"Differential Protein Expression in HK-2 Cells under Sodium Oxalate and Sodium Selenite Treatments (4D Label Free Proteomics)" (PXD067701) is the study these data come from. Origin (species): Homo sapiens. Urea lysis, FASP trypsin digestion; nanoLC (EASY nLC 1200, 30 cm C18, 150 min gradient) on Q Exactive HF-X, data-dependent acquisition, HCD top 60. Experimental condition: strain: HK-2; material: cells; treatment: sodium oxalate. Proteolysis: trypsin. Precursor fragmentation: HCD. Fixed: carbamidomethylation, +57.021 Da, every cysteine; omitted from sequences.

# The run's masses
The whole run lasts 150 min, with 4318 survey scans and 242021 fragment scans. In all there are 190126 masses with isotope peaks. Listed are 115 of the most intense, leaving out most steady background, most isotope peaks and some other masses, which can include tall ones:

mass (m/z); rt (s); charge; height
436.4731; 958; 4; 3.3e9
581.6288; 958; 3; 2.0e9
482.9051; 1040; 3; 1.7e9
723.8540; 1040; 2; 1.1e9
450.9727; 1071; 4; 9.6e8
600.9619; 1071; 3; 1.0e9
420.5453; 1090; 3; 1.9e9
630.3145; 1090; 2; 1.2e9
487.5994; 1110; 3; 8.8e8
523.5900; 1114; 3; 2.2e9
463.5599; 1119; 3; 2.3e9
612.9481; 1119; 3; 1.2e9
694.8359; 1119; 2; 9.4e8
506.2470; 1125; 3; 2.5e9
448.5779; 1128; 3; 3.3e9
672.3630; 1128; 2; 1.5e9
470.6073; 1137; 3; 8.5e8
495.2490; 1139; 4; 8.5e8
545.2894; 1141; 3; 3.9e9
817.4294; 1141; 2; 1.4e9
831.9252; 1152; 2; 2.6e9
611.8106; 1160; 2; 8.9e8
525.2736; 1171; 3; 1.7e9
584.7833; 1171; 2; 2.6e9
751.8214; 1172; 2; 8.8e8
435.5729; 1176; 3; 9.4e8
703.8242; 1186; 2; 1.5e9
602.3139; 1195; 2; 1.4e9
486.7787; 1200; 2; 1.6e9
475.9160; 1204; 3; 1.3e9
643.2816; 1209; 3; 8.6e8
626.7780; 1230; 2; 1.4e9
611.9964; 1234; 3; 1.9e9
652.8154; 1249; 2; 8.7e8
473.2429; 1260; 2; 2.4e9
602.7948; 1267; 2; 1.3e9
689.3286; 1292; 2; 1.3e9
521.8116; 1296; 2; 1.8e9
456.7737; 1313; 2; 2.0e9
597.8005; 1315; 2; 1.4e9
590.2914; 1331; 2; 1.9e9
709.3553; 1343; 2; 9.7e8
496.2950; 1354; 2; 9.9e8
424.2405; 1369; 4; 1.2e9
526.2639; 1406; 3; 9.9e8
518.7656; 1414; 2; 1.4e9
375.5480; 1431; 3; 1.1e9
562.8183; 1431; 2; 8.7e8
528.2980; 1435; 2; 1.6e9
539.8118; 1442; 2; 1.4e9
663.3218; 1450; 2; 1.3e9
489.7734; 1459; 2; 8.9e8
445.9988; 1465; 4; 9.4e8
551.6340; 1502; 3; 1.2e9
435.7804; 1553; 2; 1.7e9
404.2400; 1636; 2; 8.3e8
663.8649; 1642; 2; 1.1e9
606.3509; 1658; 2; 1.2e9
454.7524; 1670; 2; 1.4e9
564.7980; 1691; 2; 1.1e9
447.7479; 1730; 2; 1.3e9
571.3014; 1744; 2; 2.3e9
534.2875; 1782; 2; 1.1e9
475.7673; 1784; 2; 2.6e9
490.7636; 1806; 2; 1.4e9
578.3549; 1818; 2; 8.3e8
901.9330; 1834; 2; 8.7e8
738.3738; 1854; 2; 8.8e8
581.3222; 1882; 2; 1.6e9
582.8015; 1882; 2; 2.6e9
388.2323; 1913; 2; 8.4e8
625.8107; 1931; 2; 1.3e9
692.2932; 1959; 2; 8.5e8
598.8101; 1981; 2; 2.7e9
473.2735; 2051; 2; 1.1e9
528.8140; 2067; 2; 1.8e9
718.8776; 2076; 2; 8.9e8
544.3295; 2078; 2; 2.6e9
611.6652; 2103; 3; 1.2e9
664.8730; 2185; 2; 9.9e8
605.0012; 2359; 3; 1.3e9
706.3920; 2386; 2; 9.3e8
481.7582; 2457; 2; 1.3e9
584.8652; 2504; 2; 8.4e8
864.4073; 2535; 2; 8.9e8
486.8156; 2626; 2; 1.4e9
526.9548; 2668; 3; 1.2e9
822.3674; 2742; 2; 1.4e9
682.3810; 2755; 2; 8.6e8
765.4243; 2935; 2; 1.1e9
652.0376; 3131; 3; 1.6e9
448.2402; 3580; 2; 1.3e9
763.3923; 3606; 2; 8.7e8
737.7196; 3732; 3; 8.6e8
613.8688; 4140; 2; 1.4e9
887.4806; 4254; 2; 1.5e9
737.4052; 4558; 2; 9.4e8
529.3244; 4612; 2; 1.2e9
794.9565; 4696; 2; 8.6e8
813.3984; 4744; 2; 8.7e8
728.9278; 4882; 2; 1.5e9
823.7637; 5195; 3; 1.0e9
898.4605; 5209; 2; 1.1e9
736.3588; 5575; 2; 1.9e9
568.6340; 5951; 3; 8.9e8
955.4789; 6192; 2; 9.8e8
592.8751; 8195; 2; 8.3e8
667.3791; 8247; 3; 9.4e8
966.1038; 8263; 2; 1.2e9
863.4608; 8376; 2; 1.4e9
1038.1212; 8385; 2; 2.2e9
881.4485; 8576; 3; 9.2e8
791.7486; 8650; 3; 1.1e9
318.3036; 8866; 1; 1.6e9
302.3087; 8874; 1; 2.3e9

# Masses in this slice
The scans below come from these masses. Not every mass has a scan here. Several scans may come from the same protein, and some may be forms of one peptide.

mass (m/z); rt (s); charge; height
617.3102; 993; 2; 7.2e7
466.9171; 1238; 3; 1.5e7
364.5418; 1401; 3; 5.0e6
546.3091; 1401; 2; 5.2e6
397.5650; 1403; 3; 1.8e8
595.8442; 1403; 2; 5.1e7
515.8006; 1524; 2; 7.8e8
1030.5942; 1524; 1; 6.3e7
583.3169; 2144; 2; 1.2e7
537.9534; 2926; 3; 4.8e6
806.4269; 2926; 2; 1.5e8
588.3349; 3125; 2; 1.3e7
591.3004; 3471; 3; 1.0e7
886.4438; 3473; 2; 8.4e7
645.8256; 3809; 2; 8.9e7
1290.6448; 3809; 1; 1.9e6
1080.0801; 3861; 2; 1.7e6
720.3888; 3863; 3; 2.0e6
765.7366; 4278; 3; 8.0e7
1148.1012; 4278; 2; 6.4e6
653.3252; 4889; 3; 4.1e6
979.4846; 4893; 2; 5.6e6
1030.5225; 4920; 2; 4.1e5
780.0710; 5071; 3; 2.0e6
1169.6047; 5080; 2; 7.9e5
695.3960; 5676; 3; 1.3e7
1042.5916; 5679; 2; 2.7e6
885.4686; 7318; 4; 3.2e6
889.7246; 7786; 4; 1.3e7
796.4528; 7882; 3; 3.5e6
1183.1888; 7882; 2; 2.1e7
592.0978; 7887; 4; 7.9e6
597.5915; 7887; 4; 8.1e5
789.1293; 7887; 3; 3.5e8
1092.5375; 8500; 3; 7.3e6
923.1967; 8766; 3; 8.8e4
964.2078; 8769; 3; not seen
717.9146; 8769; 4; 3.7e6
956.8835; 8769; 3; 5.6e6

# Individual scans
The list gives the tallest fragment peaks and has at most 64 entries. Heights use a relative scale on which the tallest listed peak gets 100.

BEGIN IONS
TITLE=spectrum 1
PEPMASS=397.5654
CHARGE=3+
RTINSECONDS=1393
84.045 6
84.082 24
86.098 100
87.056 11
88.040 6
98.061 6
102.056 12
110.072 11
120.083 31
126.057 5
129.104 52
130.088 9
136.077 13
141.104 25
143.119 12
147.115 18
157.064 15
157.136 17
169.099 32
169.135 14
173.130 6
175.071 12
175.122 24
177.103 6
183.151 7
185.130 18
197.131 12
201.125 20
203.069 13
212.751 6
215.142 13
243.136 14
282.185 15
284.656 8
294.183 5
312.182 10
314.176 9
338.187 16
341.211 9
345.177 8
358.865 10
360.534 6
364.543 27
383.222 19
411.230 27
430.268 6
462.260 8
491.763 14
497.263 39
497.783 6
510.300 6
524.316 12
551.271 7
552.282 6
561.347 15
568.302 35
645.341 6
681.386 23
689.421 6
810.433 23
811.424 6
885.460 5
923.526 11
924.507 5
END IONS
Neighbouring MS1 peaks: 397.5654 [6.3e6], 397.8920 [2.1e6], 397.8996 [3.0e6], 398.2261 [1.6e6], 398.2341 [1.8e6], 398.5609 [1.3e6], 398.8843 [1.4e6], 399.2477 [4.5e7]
Top hit: VPALEIANAHR
Reliability: 99%
Also possible: n/a
Protein: 60 kDa heat shock protein, mitochondrial (HSPD1, P10809)
Identified fragments:
ion	m/z
immonium L/I	86.098
y(4)	497.263
y(5)	568.302
y(10)+++	364.543
int PALE	411.230
y(1)	175.122
y(7)	810.433
y(6)	681.386
y(3)	383.222
int PAL	282.185
a(2)	169.135
b(2)	197.131
int PALEI	524.316
immonium E	102.056
immonium N	87.056
y(8)	923.526
immonium H	110.072
y(2)	312.182
int ALE	314.176
y(8)++	462.260
y(5)++	284.656
y(5)-NH3	551.271
immonium E-H2O	84.045
y(9)++	497.783
b(5)	510.300

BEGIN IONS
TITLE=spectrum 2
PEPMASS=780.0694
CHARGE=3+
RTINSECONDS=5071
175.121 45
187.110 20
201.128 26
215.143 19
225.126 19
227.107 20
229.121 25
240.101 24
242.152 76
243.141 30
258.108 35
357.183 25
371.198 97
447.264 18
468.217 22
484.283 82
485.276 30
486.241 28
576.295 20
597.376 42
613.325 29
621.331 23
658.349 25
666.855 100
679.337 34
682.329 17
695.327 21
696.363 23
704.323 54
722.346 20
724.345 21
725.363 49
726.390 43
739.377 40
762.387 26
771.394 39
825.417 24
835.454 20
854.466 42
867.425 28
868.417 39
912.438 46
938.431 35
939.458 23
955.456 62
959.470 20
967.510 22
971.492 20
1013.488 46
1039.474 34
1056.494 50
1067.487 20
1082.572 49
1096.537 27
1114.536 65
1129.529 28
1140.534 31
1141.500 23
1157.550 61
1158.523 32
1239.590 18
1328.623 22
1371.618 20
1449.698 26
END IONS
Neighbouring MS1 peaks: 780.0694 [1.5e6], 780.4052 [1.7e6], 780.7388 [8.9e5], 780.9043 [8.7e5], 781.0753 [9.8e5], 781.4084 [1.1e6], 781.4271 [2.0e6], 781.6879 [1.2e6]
Top hit: IQEIIEQLDVTTSEYEK[Carbamyl]EK
Reliability: 85%
Also possible: n/a
Protein: 60 kDa heat shock protein, mitochondrial (HSPD1, P10809)
Identified fragments:
ion	m/z
b(3)	371.198
b(4)	484.283
b(2)	242.152
y(7)	955.456
y(9)	1157.550
y(8)	1056.494
b(9)	1082.572
b(6)	726.390
b(7)	854.466
b(5)	597.376
y(5)	739.377
y(6)	868.417
y(7)-NH3	938.431
y(8)-NH3	1039.474
y(9)-NH3	1140.534
b(18)++	1096.537
int QLD	357.183
y(4)	576.295
y(11)	1371.618
y(5)-NH3	722.346
b(2)-NH3	225.126
y(3)	447.264
y(10)-NH3	1239.590

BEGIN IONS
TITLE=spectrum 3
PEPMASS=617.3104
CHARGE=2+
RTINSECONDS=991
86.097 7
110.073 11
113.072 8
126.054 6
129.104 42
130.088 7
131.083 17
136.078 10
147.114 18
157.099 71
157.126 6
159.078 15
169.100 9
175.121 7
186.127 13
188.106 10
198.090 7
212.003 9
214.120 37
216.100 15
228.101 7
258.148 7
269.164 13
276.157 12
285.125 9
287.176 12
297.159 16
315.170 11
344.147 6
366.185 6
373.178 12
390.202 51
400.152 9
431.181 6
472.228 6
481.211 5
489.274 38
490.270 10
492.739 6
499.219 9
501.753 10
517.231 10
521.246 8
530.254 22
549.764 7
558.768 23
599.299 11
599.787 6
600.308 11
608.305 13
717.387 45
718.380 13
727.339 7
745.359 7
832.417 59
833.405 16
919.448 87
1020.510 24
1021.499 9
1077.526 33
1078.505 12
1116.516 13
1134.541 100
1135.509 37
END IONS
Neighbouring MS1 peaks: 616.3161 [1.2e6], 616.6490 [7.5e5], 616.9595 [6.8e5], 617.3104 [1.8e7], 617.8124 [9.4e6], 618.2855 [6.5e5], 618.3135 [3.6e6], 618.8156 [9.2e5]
Top hit: VGGTSDVEVNEK
Reliability: 99%
Also possible: n/a
Protein: 60 kDa heat shock protein, mitochondrial (HSPD1, P10809)
Identified fragments:
ion	m/z
y(11)	1134.541
y(8)	919.448
b(2)	157.099
y(7)	832.417
y(3)	390.202
y(6)	717.387
a(2)	129.104
y(4)	489.274
b(3)	214.120
y(10)	1077.526
y(11)-H2O++	558.768
y(10)-H2O++	530.254
y(1)	147.114
int GT-CO	131.083
b(4)-H2O	297.159
int GGT	216.100
int GT	159.078
a(3)	186.127
parent-H2O++	608.305
y(2)	276.157
y(3)-NH3	373.178
a(4)	287.176
y(5)-H2O	600.308
b(4)	315.170
b(6)	517.231
b(6)-H2O	499.219
y(2)-H2O	258.148
y(1)-NH3	130.088
b(8)-H2O	727.339
int GGT-H2O	198.090
int SDVE	431.181
int DVE	344.147

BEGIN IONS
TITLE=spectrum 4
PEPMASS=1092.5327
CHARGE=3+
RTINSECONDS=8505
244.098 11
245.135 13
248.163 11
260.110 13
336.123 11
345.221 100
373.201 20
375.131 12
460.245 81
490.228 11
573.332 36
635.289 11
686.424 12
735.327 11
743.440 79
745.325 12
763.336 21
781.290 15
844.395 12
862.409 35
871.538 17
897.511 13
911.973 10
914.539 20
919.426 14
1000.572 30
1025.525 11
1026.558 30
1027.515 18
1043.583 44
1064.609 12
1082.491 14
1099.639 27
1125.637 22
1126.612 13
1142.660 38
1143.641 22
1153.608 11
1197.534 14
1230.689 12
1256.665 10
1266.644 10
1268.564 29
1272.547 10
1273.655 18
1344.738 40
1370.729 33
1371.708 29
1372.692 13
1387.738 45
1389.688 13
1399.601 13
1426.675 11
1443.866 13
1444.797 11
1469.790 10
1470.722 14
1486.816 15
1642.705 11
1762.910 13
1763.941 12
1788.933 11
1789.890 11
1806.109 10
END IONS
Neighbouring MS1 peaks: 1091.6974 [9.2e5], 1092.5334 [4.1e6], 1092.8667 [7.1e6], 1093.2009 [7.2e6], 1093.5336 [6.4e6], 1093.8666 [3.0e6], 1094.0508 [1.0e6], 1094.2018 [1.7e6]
Top hit: IMQSSSEVGYDAMAGDFVNMVEK[Carbamyl]GIIDPTK
Reliability: 90%
Also possible: n/a
Protein: 60 kDa heat shock protein, mitochondrial (HSPD1, P10809)
Identified fragments:
ion	m/z
y(3)	345.221
y(4)	460.245
y(7)	743.440
y(12)	1387.738
y(9)	1043.583
y(10)	1142.660
y(5)	573.332
b(8)	862.409
y(12)-NH3	1370.729
y(9)-NH3	1026.558
b(12)	1268.564
y(10)-NH3	1125.637
b(7)	763.336
b(3)	373.201
y(8)	914.539
y(13)	1486.816
b(11)	1197.534
b(10)	1082.491
b(9)	919.426
y(8)-NH3	897.511
b(13)	1399.601
b(2)	245.135
int MQ	260.110
b(8)-H2O	844.395
b(7)-H2O	745.325
y(6)	686.424
y(2)	248.163
b(16)	1642.705
int GYD	336.123
y(11)-NH3	1256.665
y(13)-NH3	1469.790

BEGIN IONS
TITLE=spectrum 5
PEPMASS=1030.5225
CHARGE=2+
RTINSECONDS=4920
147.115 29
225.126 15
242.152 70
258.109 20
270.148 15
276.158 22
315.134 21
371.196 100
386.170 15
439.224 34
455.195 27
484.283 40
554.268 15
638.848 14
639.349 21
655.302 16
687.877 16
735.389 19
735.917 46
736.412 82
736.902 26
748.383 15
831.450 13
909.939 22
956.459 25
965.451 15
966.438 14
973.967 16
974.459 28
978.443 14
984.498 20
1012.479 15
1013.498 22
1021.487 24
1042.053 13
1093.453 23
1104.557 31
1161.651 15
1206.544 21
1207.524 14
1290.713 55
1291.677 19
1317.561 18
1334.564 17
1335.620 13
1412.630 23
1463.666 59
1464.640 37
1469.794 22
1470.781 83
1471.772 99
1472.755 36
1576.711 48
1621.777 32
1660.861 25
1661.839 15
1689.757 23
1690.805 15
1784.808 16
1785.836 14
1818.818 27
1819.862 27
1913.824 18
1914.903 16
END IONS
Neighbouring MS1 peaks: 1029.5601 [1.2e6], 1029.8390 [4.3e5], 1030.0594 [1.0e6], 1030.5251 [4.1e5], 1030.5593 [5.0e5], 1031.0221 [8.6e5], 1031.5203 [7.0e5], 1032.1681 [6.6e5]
Against scan 2, this peptide measures about 278.16 Da lighter. Shared peaks include scan 2's b(2), b(3) and b(4). Shifted by that mass: scan 2's y(11) to 1093.453 (y(9) here).
Top hit: IQEIIEQLDVTTSEYEK + a sodium ion in place of a proton (+21.982 Da) (site open)
Reliability: 90%
Also possible: n/a
Protein: 60 kDa heat shock protein, mitochondrial (HSPD1, P10809)
Identified fragments:
ion	m/z
b(3)	371.196
b(2)	242.152
y(12)	1463.666
y(13)	1576.711
b(4)	484.283
y(3)	439.224
b(14)	1621.777
b(9)	1104.557
y(1)	147.115
y(8)	956.459
parent-H2O++	1021.487
y(9)	1093.453
y(15)++	909.939
y(2)	276.158
y(10)	1206.544
y(11)-NH3	1317.561
y(5)	655.302
y(16)++	973.967
y(16)-NH3++	965.451
b(2)-NH3	225.126

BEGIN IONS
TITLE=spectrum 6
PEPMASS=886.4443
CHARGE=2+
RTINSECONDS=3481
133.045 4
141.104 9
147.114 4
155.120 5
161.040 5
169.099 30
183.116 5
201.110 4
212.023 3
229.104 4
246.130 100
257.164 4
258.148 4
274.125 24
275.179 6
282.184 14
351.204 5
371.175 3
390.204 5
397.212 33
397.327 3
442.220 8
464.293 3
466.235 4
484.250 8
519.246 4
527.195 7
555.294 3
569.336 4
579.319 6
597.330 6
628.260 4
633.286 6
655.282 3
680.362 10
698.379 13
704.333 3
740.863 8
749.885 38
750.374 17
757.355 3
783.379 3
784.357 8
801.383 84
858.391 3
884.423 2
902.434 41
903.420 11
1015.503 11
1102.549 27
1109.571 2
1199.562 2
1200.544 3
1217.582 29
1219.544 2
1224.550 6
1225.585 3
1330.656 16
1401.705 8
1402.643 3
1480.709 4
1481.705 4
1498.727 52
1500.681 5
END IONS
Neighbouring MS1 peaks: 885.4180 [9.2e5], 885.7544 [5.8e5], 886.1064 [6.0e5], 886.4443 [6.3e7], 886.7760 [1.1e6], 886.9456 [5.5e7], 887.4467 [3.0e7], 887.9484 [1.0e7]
Top hit: CIPALDSLTPANEDQK
Reliability: 99%
Also possible: n/a
Protein: 60 kDa heat shock protein, mitochondrial (HSPD1, P10809)
Identified fragments:
ion	m/z
a(2)	246.130
y(7)	801.383
y(14)	1498.727
y(8)	902.434
y(14)++	749.885
int PALD	397.212
int PA	169.099
y(11)	1217.582
y(10)	1102.549
b(2)	274.125
y(12)	1330.656
int IPA	282.184
y(9)	1015.503
int PA-CO	141.104
y(14)-H2O++	740.863
y(7)-NH3	784.357
y(13)	1401.705
b(4)	442.220
y(2)	275.179
int PALDSL	597.330
y(5)	633.286
y(3)	390.204
a(1)	133.045
y(14)-NH3	1481.705
y(2)-NH3	258.148
y(4)	519.246
y(14)-H2O	1480.709
y(2)-H2O	257.164
y(1)	147.114
y(7)-H2O	783.379
b(5)	555.294
y(6)	704.333
y(11)-NH3	1200.544
b(7)	757.355
b(3)	371.175
y(8)-H2O	884.423
y(11)-H2O	1199.562

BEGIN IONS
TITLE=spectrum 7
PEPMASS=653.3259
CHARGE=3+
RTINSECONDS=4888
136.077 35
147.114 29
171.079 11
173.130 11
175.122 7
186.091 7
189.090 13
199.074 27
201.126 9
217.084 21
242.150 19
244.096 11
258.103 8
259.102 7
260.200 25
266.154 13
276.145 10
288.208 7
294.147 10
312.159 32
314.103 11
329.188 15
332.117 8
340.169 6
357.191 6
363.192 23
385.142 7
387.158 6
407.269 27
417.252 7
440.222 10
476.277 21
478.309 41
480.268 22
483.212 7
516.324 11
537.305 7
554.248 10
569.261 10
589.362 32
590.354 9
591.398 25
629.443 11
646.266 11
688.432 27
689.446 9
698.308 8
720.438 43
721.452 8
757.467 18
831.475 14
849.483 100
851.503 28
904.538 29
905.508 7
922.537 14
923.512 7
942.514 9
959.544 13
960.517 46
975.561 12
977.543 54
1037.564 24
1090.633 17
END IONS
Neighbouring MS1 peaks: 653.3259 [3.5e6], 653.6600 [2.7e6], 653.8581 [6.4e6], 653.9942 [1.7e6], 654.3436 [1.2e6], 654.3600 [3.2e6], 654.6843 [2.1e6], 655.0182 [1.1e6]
Top hit: GQK[Carbamyl]CEFQDAYVLLSEK
Reliability: 90%
Also possible: n/a
Protein: 60 kDa heat shock protein, mitochondrial (HSPD1, P10809)
Identified fragments:
ion	m/z
immonium Y	136.077
y(5)	589.362
y(1)	147.114
y(7)	851.503
y(6)	688.432
y(9)	1037.564
y(3)	363.192
y(4)	476.277
y(8)	922.537
b(5)	646.266
y(8)-NH3	905.508
b(2)	186.091
b(3)-NH3	340.169
b(3)	357.191

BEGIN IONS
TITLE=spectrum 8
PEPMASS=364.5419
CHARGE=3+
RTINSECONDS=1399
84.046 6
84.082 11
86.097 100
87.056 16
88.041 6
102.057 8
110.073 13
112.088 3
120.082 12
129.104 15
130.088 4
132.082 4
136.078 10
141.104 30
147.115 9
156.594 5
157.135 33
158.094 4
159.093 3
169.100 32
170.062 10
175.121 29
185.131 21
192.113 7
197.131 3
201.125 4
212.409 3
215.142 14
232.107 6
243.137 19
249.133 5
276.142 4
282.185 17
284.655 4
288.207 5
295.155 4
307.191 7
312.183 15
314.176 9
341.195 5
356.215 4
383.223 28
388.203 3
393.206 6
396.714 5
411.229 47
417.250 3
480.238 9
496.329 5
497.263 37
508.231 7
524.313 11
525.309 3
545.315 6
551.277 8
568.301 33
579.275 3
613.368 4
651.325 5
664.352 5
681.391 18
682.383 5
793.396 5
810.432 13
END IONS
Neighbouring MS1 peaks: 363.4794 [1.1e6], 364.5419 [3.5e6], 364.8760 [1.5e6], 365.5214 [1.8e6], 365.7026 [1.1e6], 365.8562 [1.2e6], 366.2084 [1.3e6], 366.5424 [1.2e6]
Compared with scan 1, the neutral mass is about 99.07 Da lighter. The two peak together, so the shorter may have broken off the longer in the ion source. Recurring here: that scan's y(1), y(2), y(3), y(4), y(5), y(5)++, y(6) and y(7). Shifted by that mass: scan 1's b(5) to 411.229 (b(4) here).
Top hit: PALEIANAHR
Reliability: 99%
Also possible: n/a
Protein: 60 kDa heat shock protein, mitochondrial (HSPD1, P10809)
Identified fragments:
ion	m/z
immonium L/I	86.097
b(4)	411.229
y(4)	497.263
int AL-CO	157.135
y(5)	568.301
b(2)	169.100
a(2)	141.104
y(1)	175.121
y(3)	383.223
int AL	185.131
int LE	243.137
y(6)	681.391
b(3)	282.185
immonium N	87.056
y(2)	312.183
int LE-CO	215.142
immonium H	110.073
y(7)	810.432
b(5)	524.313
y(4)-NH3	480.238
int ALE	314.176
y(5)-NH3	551.277
immonium E	102.057
y(3)++	192.113
immonium E-H2O	84.046
y(4)++	249.133
y(2)++	156.594
y(6)-NH3	664.352
y(7)-NH3	793.396
y(6)++	341.195
y(7)-H2O++	396.714
y(5)++	284.655
y(1)-NH3	158.094
y(5)-NH3++	276.142
y(2)-NH3	295.155
immonium R-NH3	112.088

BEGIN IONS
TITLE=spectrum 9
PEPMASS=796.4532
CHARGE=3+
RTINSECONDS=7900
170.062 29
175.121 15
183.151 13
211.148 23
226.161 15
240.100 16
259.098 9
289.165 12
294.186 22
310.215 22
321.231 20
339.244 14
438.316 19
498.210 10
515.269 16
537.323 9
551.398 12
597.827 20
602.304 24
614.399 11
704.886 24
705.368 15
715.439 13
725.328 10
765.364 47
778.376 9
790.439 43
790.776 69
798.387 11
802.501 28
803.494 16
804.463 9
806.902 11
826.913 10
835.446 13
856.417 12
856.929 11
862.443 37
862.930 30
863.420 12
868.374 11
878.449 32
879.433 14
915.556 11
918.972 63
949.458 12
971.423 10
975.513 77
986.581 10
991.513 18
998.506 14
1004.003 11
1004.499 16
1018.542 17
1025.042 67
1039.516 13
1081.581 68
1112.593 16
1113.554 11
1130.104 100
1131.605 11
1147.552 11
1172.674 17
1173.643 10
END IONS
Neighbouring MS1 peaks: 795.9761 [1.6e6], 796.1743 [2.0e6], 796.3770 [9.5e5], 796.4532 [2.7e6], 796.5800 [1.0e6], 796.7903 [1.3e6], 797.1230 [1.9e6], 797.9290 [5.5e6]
Top hit: KPLVIIAEDVDGEALSTLVLNR, carrying a sodium ion in place of a proton (+21.982 Da) at an undetermined site
Reliability: 90%
Also possible: n/a
Protein: 60 kDa heat shock protein, mitochondrial (HSPD1, P10809)
Identified fragments:
ion	m/z
y(21)++	1130.104
y(18)++	975.513
parent-NH3+++	790.776
y(20)++	1081.581
y(19)++	1025.042
y(17)++	918.972
parent-H2O+++	790.439
y(16)++	862.443
b(17)-H2O++	878.449
y(13)++	704.886
b(4)-NH3++	211.148
int PLV	310.215
b(3)-H2O	321.231
y(11)++	597.827
b(4)	438.316
y(1)	175.121
b(3)	339.244
y(6)	715.439
b(5)	551.398
y(2)	289.165
y(8)	915.556
y(5)	614.399
y(9)	986.581
y(15)++	826.913

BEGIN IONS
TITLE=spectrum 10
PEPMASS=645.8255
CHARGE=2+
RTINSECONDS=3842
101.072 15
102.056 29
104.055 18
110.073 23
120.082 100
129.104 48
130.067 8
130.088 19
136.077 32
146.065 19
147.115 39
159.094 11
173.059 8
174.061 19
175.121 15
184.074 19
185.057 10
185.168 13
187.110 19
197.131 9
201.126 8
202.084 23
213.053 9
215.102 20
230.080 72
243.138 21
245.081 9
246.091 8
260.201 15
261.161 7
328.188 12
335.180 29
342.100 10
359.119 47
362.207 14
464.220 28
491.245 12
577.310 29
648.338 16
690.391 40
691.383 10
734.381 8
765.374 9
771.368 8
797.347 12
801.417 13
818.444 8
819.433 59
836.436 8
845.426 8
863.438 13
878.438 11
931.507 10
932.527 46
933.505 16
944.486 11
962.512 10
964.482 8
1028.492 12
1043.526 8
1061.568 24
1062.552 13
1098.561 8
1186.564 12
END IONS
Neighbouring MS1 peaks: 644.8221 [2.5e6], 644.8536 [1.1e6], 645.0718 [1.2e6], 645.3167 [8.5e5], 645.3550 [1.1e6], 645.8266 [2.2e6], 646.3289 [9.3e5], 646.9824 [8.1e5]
Top hit: NDELEIIEGMK
Reliability: 99%
Also possible: n/a
Protein: 60 kDa heat shock protein, mitochondrial (HSPD1, P10809)
Identified fragments:
ion	m/z
b(2)	230.080
y(7)	819.433
y(1)-H2O	129.104
b(3)	359.119
y(8)	932.527
y(6)	690.391
y(1)	147.115
y(3)	335.180
y(5)	577.310
immonium E	102.056
y(4)	464.220
y(9)	1061.568
a(2)	202.084
int EL	243.138
y(1)-NH3	130.088
immonium M	104.055
y(7)-H2O	801.417
b(3)-NH3	342.100
int DE	245.081
b(2)-NH3	213.053

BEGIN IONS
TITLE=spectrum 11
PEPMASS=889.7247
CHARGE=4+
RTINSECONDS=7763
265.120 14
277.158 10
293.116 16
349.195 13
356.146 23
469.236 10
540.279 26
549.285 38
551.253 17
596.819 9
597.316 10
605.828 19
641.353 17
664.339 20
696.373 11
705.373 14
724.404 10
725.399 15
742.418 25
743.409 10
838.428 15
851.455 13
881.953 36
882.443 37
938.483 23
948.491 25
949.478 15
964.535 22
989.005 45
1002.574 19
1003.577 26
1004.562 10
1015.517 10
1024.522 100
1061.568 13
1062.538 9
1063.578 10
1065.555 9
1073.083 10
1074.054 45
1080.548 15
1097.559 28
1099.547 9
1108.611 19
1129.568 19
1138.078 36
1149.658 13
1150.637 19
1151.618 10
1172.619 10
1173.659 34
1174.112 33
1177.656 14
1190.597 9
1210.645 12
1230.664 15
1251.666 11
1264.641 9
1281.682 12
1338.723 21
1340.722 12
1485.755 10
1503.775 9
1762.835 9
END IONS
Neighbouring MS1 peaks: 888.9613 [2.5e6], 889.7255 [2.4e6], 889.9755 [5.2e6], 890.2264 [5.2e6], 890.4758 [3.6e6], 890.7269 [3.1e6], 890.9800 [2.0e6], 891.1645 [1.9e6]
Top hit: QSKPVTTPEEIAQVATISANGDKEIGNIISDAMK
Reliability: 99%
Also possible: n/a
Protein: 60 kDa heat shock protein, mitochondrial (HSPD1, P10809)
Identified fragments:
ion	m/z
y(20)++	1024.522
y(21)++	1074.054
y(19)++	989.005
b(10)++	549.285
y(17)++	881.953
y(22)++	1138.078
b(10)	1097.559
b(10)-H2O++	540.279
y(9)	948.491
b(7)	742.418
int PEE	356.146
y(18)++	938.483
y(6)	664.339
y(22)-NH3++	1129.568
b(11)++	605.828
b(6)	641.353
y(5)	551.253
b(7)-NH3	725.399
b(10)-NH3	1080.548
y(16)++	838.428
b(13)++	705.373
y(10)	1061.568
y(3)	349.195
b(12)	1281.682
b(11)	1210.645
b(13)-H2O++	696.373
b(7)-H2O	724.404
y(20)-H2O++	1015.517
y(11)-H2O	1172.619
int PEEI	469.236
b(11)-NH3++	597.316
y(21)-NH3++	1065.555
b(11)-H2O++	596.819
b(12)-NH3	1264.641
y(17)	1762.835
y(11)	1190.597

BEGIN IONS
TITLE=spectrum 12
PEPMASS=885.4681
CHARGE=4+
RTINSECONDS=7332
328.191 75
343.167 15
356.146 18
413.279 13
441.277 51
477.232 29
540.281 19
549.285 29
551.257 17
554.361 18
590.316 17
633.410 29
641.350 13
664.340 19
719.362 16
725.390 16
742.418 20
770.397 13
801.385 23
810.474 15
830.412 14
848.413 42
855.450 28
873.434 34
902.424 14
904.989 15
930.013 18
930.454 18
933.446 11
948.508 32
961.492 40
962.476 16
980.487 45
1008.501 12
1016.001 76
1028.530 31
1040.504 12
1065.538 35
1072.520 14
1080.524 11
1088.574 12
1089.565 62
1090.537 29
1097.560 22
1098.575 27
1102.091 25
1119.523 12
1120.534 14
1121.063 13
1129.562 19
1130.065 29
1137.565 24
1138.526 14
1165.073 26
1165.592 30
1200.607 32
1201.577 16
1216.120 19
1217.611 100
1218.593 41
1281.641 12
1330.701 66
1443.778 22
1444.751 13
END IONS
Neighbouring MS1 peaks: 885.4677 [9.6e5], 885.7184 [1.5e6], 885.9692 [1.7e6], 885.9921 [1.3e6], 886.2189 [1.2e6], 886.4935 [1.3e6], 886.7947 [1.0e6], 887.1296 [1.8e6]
Top hit: QSKPVTTPEEIAQVATISAN[Ammonia-loss]GDKEIGNIISDAMK
Reliability: 20%
Also possible: QSKPVTTPEEIAQVATISANGDKEIGN[Ammonia-loss]IISDAMK (15%)
The site of the modification is ambiguous.
Protein: 60 kDa heat shock protein, mitochondrial (HSPD1, P10809), if the peptide is right
Identified fragments for the leading candidate:
ion	m/z
y(20)++	1016.001
y(19)++	980.487
y(21)++	1065.538
y(17)++	873.434
y(22)++ iso1	1130.065
b(10)++	549.285
y(23)++	1165.073
y(33)+++	1137.565
b(10)	1097.560
b(7)	742.418
y(6)	664.340
y(22)++	1129.562
b(10)-H2O++	540.281
y(9)-H2O	930.454
int PEE	356.146
y(5)	551.257
b(7)-NH3	725.390
y(22)-NH3++	1121.063
b(6)	641.350
b(10)-NH3	1080.524

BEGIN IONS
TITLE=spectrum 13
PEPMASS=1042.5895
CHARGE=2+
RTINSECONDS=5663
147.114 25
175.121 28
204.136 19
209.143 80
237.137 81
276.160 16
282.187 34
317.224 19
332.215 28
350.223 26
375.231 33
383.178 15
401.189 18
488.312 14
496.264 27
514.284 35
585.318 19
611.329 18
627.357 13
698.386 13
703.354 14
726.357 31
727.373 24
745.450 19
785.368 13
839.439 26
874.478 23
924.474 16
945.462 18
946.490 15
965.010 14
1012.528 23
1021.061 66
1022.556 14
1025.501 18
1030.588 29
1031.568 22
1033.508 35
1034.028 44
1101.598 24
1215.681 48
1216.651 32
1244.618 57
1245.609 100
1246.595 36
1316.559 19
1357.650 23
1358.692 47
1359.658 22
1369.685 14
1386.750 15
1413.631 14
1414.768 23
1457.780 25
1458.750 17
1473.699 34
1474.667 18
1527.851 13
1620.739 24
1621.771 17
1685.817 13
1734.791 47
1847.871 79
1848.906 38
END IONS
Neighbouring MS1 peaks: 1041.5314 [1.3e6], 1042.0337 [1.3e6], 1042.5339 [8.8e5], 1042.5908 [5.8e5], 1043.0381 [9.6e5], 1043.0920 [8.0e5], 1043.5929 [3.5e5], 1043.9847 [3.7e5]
Top hit: IPAMTIAK[Carbamyl]NAGVEGSLIVEK
Reliability: 90%
Also possible: n/a
Protein: 60 kDa heat shock protein, mitochondrial (HSPD1, P10809)
Identified fragments:
ion	m/z
y(12)	1215.681
b(3)	282.187
y(3)	375.231
y(10)	1030.588
b(5)-H2O	496.264
y(1)	147.114
y(14)	1457.780
y(11)	1101.598
y(8)	874.478
y(7)	745.450
y(2)	276.160
y(13)	1386.750
y(4)	488.312
b(7)	698.386
b(6)	627.357

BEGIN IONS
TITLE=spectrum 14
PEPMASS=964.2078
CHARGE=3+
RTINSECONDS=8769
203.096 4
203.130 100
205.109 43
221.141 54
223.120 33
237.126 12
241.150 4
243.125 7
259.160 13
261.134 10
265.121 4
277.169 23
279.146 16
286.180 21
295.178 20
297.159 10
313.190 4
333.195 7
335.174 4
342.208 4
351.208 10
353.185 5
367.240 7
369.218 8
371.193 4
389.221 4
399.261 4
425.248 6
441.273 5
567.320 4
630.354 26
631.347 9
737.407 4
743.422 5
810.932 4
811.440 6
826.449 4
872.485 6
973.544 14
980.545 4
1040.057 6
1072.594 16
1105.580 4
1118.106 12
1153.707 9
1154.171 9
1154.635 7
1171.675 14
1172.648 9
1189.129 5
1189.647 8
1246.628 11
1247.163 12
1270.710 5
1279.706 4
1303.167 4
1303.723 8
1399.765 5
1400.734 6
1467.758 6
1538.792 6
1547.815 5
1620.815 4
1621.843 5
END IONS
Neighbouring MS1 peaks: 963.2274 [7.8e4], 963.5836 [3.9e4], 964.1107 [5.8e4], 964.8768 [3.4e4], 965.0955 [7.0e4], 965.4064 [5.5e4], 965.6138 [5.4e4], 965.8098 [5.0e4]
Top hit: not identified

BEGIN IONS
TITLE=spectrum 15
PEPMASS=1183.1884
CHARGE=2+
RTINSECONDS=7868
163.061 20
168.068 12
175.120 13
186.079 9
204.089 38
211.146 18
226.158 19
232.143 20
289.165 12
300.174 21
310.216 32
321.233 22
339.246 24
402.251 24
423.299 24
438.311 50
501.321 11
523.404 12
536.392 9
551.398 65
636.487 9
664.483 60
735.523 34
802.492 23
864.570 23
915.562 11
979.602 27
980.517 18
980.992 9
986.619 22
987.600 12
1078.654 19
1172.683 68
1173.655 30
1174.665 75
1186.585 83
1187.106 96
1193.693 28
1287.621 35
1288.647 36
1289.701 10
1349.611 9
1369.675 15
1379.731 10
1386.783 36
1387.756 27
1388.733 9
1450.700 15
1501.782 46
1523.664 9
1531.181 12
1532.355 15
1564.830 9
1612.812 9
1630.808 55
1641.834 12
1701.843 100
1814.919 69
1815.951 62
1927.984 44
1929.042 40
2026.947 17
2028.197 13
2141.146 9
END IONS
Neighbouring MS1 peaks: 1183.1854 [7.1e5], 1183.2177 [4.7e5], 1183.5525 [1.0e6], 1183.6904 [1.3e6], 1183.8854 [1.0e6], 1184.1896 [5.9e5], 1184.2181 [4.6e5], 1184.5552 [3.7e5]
Compared with scan 9, the neutral mass is about 21.98 Da lighter. The peaks in common include that scan's b(3), b(4), b(5), y(1), y(2) and y(8).
Top hit: KPLVIIAEDVDGEALSTLVLNR
Reliability: 85%
Also possible: PKLVIIAEDVDGEALSTLVLNR (10%)
Two adjacent residues could be the other way round.
Protein: 60 kDa heat shock protein, mitochondrial (HSPD1, P10809)
Identified fragments for the leading candidate:
ion	m/z
y(16)	1701.843
parent-NH3++	1174.665
y(17)	1814.919
y(11)	1172.683
b(5)	551.398
b(6)	664.483
y(15)	1630.808
b(4)	438.311
y(14)	1501.782
y(13)	1386.783
b(7)	735.523
int PLV	310.216
b(11)	1193.693
b(9)	979.602
b(3)	339.246
int PLVI	423.299
y(3)	402.251
b(8)	864.570
y(7)	802.492
b(3)-H2O	321.233
y(9)	986.619
b(10)	1078.654
b(2)	226.158
int PL	211.146
y(1)	175.120
y(2)	289.165
a(5)	523.404
y(8)	915.562
y(4)	501.321
b(13)	1379.731
a(6)	636.487
y(15)-H2O	1612.812

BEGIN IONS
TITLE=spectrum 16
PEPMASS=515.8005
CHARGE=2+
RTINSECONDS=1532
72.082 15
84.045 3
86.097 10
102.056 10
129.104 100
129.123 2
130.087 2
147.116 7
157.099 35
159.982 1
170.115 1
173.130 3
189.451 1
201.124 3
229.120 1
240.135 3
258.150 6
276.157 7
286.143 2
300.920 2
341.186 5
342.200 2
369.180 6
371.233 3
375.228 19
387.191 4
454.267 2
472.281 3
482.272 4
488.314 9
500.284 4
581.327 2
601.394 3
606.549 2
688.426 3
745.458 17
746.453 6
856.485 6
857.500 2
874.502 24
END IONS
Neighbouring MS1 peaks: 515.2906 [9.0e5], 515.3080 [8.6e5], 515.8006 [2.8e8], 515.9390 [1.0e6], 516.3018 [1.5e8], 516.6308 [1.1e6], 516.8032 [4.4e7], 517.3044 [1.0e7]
Against scan 13, the neutral mass is about 1053.58 Da lighter. The peaks in common include that scan's y(1), y(2), y(3), y(4) and y(7).
Top hit: GVEGSLIVEK
Reliability: 99%
Also possible: n/a
Protein: 60 kDa heat shock protein, mitochondrial (HSPD1, P10809)
Identified fragments:
ion	m/z
a(2)	129.104
b(2)	157.099
y(8)	874.502
y(3)	375.228
y(7)	745.458
immonium V	72.082
immonium L/I	86.097
immonium E	102.056
y(4)	488.314
y(2)	276.157
y(1)	147.116
a(3)	258.150
y(8)-H2O	856.485
int EGSL	387.191
int SL	201.124
y(5)	601.394
immonium E-H2O	84.045
int GSLI	371.233
y(6)	688.426
int SL-CO	173.130
y(1)-NH3	130.087
b(3)	286.143
int VE	229.120

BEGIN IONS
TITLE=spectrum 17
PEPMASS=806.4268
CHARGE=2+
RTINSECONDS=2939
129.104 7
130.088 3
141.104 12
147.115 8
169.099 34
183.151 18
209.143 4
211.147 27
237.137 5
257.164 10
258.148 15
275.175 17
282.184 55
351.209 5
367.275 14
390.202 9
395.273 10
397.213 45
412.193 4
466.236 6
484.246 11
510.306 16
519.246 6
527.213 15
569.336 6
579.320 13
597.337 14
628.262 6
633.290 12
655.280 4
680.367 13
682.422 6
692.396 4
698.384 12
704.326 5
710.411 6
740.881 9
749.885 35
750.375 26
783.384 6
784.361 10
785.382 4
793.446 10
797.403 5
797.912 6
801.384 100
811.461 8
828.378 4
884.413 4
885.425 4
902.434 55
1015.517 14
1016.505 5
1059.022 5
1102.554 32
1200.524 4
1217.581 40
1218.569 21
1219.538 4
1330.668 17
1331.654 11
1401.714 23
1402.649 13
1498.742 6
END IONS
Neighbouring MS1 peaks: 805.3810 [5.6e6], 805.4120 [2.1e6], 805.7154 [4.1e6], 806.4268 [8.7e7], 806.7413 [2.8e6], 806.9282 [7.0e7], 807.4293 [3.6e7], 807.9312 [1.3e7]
Against scan 6, this peptide measures about 160.04 Da lighter. Recurring here: scan 6's y(8), y(9), y(10), y(11), y(12), y(13), y(14) and y(14)++. Shifted by that mass: that scan's b(3) to 211.147 (b(2) here), b(4) to 282.184 (b(3) here).
Top hit: IPALDSLTPANEDQK
Reliability: 99%
Also possible: n/a
Protein: 60 kDa heat shock protein, mitochondrial (HSPD1, P10809)
Identified fragments:
ion	m/z
y(7)	801.384
y(8)	902.434
b(3)	282.184
int PALD	397.213
y(11)	1217.581
y(14)++	749.885
int PA	169.099
y(10)	1102.554
b(2)	211.147
y(13)	1401.714
a(2)	183.151
y(2)	275.175
y(12)	1330.668
b(5)	510.306
y(2)-NH3	258.148
int PANED	527.213
y(9)	1015.517
a(4)	367.275
b(6)	597.337
b(6)-H2O	579.320
int PA-CO	141.104
y(5)	633.290
int PALDS	484.246
y(7)-NH3	784.361
b(4)	395.273
y(2)-H2O	257.164
b(8)-H2O	793.446
y(14)-H2O++	740.881
y(3)	390.202
y(1)	147.115
b(8)	811.461
y(1)-H2O	129.104
parent-NH3++	797.912
a(7)	682.422
y(4)	519.246
b(7)	710.411
y(14)	1498.742
y(7)-H2O	783.384
a(6)	569.336
y(6)	704.326
b(7)-H2O	692.396
int PANEDQ	655.280
y(8)-H2O	884.413
y(1)-NH3	130.088

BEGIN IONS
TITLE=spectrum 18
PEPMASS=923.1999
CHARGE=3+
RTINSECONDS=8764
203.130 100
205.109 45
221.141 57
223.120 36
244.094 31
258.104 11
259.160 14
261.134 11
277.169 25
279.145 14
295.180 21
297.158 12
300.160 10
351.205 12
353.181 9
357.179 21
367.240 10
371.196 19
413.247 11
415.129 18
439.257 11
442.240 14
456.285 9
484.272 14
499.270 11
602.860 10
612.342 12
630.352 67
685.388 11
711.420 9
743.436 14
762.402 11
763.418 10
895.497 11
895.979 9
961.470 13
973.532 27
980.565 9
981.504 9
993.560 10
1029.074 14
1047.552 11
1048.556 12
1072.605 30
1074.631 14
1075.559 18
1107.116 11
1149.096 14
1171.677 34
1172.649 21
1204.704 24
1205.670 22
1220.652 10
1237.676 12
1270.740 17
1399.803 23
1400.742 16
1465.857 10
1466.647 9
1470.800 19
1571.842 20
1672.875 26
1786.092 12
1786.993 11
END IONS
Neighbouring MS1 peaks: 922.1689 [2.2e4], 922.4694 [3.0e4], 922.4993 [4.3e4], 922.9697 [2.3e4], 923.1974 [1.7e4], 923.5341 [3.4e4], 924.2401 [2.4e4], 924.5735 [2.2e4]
Top hit: ALLDAAGVASLLTTAEVVVTEIPKEEK
Reliability: 99%
Also possible: n/a
Protein: 60 kDa heat shock protein, mitochondrial (HSPD1, P10809)
Identified fragments:
ion	m/z
y(5)	630.352
y(10)	1171.677
y(9)	1072.605
y(8)	973.532
y(15)	1672.875
y(12)	1399.803
y(14)	1571.842
y(13)	1470.800
int LDAA	371.196
y(11)	1270.740
b(5)	484.272
y(6)	743.436
y(19)++	1029.074
b(7)	612.342
b(25)-H2O++	1237.676
b(4)	413.247
y(21)++	1107.116
int LDA	300.160
y(18)++	993.560
b(8)	711.420
a(5)	456.285

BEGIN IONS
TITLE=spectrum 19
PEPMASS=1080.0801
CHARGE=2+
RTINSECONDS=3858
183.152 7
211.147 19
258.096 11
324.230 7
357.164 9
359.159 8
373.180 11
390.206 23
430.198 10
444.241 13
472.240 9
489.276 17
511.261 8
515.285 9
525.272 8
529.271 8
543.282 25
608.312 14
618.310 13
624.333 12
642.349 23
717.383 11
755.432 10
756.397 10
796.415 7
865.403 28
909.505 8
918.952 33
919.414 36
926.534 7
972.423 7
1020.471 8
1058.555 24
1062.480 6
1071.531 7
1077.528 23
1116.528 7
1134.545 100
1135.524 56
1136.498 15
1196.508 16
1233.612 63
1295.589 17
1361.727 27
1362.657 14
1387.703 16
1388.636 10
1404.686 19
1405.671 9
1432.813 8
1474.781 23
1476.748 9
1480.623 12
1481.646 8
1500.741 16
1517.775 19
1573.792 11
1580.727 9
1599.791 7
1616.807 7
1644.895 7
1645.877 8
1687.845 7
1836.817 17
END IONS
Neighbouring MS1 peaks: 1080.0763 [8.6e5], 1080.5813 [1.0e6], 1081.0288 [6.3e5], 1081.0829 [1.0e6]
Compared with scan 3, the neutral mass is about 925.54 Da heavier. Recurring here: that scan's y(3), y(4), y(6) and y(11).
Top hit: LSDGVAVLK[Carbamyl]VGGTSDVEVNEK
Reliability: 90%
Also possible: n/a
Protein: 60 kDa heat shock protein, mitochondrial (HSPD1, P10809)
Identified fragments:
ion	m/z
y(11)	1134.545
y(12)	1233.612
b(6)	543.282
b(7)	642.349
y(3)	390.206
y(14)	1517.775
y(13)	1404.686
y(4)	489.276
y(14)-NH3	1500.741
y(5)	618.310
b(7)-H2O	624.333
y(6)	717.383
b(8)	755.432
b(5)	472.240
a(6)	515.285
y(9)	1020.471
b(6)-H2O	525.272
b(9)-NH3	909.505
int SDGV	359.159
b(9)	926.534
parent-NH3++	1071.531
y(11)-H2O	1116.528
y(15)-NH3	1599.791

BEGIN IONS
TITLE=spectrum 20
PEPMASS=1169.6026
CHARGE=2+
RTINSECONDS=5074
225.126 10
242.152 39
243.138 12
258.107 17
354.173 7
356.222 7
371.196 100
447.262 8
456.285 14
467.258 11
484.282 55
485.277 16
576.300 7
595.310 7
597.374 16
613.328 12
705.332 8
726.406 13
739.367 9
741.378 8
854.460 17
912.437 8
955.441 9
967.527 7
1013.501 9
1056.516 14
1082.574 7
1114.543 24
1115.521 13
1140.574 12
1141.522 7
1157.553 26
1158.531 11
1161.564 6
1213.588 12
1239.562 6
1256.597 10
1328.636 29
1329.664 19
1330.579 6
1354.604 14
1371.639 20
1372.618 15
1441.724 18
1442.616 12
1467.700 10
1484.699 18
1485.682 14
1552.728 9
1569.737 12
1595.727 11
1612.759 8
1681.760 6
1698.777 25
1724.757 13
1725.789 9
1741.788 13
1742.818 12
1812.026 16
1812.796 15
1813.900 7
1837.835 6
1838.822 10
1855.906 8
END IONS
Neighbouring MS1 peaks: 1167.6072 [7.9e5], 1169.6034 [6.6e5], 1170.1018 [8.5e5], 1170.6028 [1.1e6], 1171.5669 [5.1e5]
The same neutral mass as scan 2, at another charge and at about the same time. Recurring here: that scan's b(7), b(9), y(3), y(4), y(5), y(7), y(9) and y(11).
Top hit: IQEIIEQLDVTTSEYEK[Carbamyl]EK
Reliability: 75%
Also possible: IQEIIEQLDVTTSEYEKEK[Carbamyl] (15%)
The site of the modification is ambiguous.
Protein: 60 kDa heat shock protein, mitochondrial (HSPD1, P10809)
Identified fragments for the leading candidate:
ion	m/z
b(3)	371.196
b(4)	484.282
b(2)	242.152
y(9)	1157.553
y(11)	1371.639
y(12)	1484.699
b(7)	854.460
a(4)	456.285
y(11)-NH3	1354.604
y(14)	1741.788
y(14)-NH3	1724.757
b(6)	726.406
b(4)-NH3	467.258
y(13)-NH3	1595.727
y(15)-NH3 iso1	1838.822
y(12)-NH3	1467.700
y(10)	1256.597
b(2)-NH3	225.126
y(7)	955.441
y(5)	739.367
y(13)	1612.759
y(3)	447.262
b(8)	967.527
int EII	356.222
y(4)	576.300
b(9)	1082.574
b(3)-NH3	354.173
y(10)-NH3	1239.562
y(15)-NH3	1837.835

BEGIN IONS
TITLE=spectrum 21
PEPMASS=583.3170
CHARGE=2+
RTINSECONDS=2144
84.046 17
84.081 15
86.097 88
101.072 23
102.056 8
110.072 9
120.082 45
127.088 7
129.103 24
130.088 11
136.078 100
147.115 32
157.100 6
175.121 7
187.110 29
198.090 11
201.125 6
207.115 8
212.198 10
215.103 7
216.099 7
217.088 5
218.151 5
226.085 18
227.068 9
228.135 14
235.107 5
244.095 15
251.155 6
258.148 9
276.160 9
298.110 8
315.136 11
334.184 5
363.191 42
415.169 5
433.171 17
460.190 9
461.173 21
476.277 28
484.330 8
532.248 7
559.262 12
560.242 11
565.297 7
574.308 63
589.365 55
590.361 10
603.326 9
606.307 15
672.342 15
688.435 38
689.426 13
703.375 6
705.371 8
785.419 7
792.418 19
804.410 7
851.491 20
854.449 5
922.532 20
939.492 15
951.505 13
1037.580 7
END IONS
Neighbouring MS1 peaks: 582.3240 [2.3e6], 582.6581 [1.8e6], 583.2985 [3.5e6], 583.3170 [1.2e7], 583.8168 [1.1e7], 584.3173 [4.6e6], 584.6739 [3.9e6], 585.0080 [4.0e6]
Relative to scan 7, the neutral mass is about 792.34 Da lighter. The peaks in common include that scan's y(1), y(3), y(4), y(5), y(6), y(7), y(8) and y(9).
Top hit: QDAYVLLSEK
Reliability: 99%
Also possible: n/a
Protein: 60 kDa heat shock protein, mitochondrial (HSPD1, P10809)
Identified fragments:
ion	m/z
immonium Y	136.078
immonium L/I	86.097
parent-H2O++	574.308
y(5)	589.365
y(3)	363.191
y(6)	688.435
y(1)	147.115
y(4)	476.277
y(1)-H2O	129.103
a(1)	101.072
b(4)-NH3	461.173
y(7)	851.491
y(8)	922.532
b(2)-H2O	226.085
immonium E-H2O	84.046
b(6)-H2O	672.342
b(2)	244.095
immonium K-NH3	84.081
b(5)-H2O	559.262
b(3)	315.136
b(5)-NH3	560.242
y(1)-NH3	130.088
y(2)	276.160
b(4)-H2O	460.190
b(2)-NH3	227.068
y(2)-H2O	258.148
b(3)-NH3	298.110
immonium E	102.056
a(2)	216.099
y(9)	1037.580
b(7)-H2O	785.419
int LS	201.125

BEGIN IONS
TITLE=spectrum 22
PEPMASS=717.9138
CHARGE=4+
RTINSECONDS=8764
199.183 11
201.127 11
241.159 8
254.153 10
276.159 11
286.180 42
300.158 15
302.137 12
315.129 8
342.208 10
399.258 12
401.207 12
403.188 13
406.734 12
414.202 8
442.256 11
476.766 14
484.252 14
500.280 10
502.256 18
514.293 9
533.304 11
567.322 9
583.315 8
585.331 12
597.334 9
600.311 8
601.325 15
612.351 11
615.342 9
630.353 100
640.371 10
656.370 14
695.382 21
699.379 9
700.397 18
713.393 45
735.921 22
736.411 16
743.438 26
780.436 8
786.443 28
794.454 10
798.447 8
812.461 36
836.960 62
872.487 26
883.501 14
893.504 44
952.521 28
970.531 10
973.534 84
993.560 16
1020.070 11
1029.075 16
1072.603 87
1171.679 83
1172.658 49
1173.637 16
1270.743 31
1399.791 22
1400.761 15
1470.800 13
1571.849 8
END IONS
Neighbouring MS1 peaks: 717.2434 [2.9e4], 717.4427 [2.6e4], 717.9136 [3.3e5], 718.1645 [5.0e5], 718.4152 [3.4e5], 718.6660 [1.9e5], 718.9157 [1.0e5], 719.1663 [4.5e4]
Against scan 18, the neutral mass is about 101.05 Da heavier. The peaks in common include that scan's y(6), y(8), y(9), y(10), y(11), y(12), y(18)++ and y(19)++. Moved by the same mass: that scan's b(4) to 514.293 (b(5) here), b(5) to 585.331 (b(6) here), b(7) to 713.393 (b(8) here), b(8) to 812.461 (b(9) here).
Top hit: TALLDAAGVASLLTTAEVVVTEIPKEEK
Reliability: 99%
Also possible: n/a
Protein: 60 kDa heat shock protein, mitochondrial (HSPD1, P10809)
Identified fragments:
ion	m/z
y(5)	630.353
y(9)	1072.603
y(8)	973.534
y(10)	1171.679
y(15)++	836.960
b(8)	713.393
y(16)++	893.504
b(3)	286.180
b(9)	812.461
y(11)	1270.743
y(14)++	786.443
b(11)-H2O	952.521
y(7)	872.487
y(6)	743.438
y(12)	1399.791
y(13)++	735.921
b(8)-H2O	695.382
y(12)++	700.397
y(18)++	993.560
y(19)++	1029.075
int LDA	300.158
b(10)	883.501
b(7)	656.370
int TTAE	403.188
int TAEV	401.207
b(6)	585.331
int TAE	302.137
y(19)-H2O++	1020.070
y(2)	276.159
int SL	201.127
y(4)	533.304
b(11)	970.531
b(9)-H2O	794.454
int LLD	342.208
b(6)-H2O	567.322
b(5)	514.293

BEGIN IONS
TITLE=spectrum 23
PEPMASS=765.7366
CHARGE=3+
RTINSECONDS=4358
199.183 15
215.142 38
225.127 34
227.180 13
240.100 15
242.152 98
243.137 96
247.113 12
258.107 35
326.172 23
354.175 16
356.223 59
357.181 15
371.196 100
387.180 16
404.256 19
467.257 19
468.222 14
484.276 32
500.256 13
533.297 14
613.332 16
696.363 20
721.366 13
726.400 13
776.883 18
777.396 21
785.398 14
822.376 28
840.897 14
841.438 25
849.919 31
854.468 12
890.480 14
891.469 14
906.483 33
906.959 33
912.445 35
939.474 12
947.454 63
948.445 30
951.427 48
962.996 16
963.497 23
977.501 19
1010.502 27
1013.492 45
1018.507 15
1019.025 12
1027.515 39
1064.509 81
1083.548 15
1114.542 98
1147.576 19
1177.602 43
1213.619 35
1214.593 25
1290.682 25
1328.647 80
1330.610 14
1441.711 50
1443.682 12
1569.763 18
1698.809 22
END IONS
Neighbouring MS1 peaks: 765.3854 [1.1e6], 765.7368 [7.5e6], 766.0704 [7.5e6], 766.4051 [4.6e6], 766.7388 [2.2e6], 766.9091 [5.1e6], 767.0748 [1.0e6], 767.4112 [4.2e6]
Relative to scan 2, the neutral mass is about 43.00 Da lighter. Recurring here: that scan's b(2), b(3), b(4), b(6) and b(7). Moved by the same mass: scan 2's y(3) to 404.256, y(4) to 533.297, y(5) to 696.363, y(7) to 912.445, y(8) to 1013.492.
Top hit: IQEIIEQLDVTTSEYEKEK
Reliability: 99%
Also possible: n/a
Protein: 60 kDa heat shock protein, mitochondrial (HSPD1, P10809)
Identified fragments:
ion	m/z
b(3)	371.196
y(9)	1114.542
b(2)	242.152
int EI	243.137
y(11)	1328.647
int EII	356.223
y(12)	1441.711
y(8)	1013.492
y(17)++	1027.515
int EI-CO	215.142
y(7)	912.445
y(10)	1213.619
b(2)-NH3	225.127
b(4)	484.276
y(14)++	849.919
b(17)++	1010.502
y(16)++ iso1	963.497
y(14)	1698.809
y(5)	696.363
y(3)	404.256
b(4)-NH3	467.257
y(13)-NH3++	776.883
y(13)	1569.763
y(16)++	962.996
b(3)-NH3	354.175
y(17)-H2O++	1018.507
int QLD	357.181
y(13)++	785.398
y(4)	533.297
y(14)-H2O++	840.897
b(6)	726.400
y(12)++	721.366
b(7)	854.468
y(17)-NH3++	1019.025

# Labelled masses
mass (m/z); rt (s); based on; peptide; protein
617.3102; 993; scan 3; VGGTSDVEVNEK; HSPD1
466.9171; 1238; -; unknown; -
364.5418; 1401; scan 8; PALEIANAHR; HSPD1
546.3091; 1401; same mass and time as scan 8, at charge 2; PALEIANAHR; HSPD1
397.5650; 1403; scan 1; VPALEIANAHR; HSPD1
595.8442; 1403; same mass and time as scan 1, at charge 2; VPALEIANAHR; HSPD1
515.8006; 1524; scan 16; GVEGSLIVEK; HSPD1
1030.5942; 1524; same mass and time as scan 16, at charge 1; GVEGSLIVEK; HSPD1
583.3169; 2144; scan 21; QDAYVLLSEK; HSPD1
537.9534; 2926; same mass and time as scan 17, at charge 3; IPALDSLTPANEDQK; HSPD1
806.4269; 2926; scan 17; IPALDSLTPANEDQK; HSPD1
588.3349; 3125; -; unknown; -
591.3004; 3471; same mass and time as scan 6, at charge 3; CIPALDSLTPANEDQK; HSPD1
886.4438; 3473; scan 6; CIPALDSLTPANEDQK; HSPD1
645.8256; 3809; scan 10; NDELEIIEGMK; HSPD1
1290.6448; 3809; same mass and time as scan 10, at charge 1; NDELEIIEGMK; HSPD1
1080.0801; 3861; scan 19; LSDGVAVLK[Carbamyl]VGGTSDVEVNEK; HSPD1
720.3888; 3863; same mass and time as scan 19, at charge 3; LSDGVAVLK[Carbamyl]VGGTSDVEVNEK; HSPD1
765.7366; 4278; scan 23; IQEIIEQLDVTTSEYEKEK; HSPD1
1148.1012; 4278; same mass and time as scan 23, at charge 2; IQEIIEQLDVTTSEYEKEK; HSPD1
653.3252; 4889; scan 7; GQK[Carbamyl]CEFQDAYVLLSEK; HSPD1
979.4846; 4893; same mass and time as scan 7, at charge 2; GQK[Carbamyl]CEFQDAYVLLSEK; HSPD1
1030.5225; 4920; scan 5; IQEIIEQLDVTTSEYEK plus a sodium ion in place of a proton (+21.982 Da), site not determined; HSPD1
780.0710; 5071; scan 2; IQEIIEQLDVTTSEYEK[Carbamyl]EK; HSPD1
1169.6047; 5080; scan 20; IQEIIEQLDVTTSEYEK[Carbamyl]EK (site uncertain); HSPD1
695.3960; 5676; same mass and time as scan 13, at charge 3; IPAMTIAK[Carbamyl]NAGVEGSLIVEK; HSPD1
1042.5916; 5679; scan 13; IPAMTIAK[Carbamyl]NAGVEGSLIVEK; HSPD1
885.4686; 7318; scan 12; QSKPVTTPEEIAQVATISAN[Ammonia-loss]GDKEIGNIISDAMK (only a guess); HSPD1, if the peptide is right
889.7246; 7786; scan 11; QSKPVTTPEEIAQVATISANGDKEIGNIISDAMK; HSPD1
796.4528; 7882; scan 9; KPLVIIAEDVDGEALSTLVLNR, carrying a sodium ion in place of a proton (+21.982 Da) at an undetermined site; HSPD1
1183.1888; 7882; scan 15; KPLVIIAEDVDGEALSTLVLNR; HSPD1
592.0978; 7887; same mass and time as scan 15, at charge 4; KPLVIIAEDVDGEALSTLVLNR; HSPD1
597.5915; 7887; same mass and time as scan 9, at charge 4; KPLVIIAEDVDGEALSTLVLNR plus a sodium ion in place of a proton (+21.982 Da), site not determined; HSPD1
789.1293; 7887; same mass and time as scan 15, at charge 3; KPLVIIAEDVDGEALSTLVLNR; HSPD1
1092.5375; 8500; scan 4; IMQSSSEVGYDAMAGDFVNMVEK[Carbamyl]GIIDPTK; HSPD1
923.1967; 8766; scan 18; ALLDAAGVASLLTTAEVVVTEIPKEEK; HSPD1
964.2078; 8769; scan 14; unknown; -
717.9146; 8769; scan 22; TALLDAAGVASLLTTAEVVVTEIPKEEK; HSPD1
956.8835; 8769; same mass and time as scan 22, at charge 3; TALLDAAGVASLLTTAEVVVTEIPKEEK; HSPD1

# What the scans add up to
- Scans 1, 2, 3, 4, 5, 6, 7, 8, 9, 10, 11, 13, 15, 16, 17, 18, 19, 20, 21, 22 and 23: 18 peptides of 60 kDa heat shock protein, mitochondrial (HSPD1, P10809). These scans cover residues 158-191, 208-218, 234-249, 258-290, 371-389, 397-417, 447-462, 474-523 and 527-554 of its 573 residues. Scan 12 may belong here too.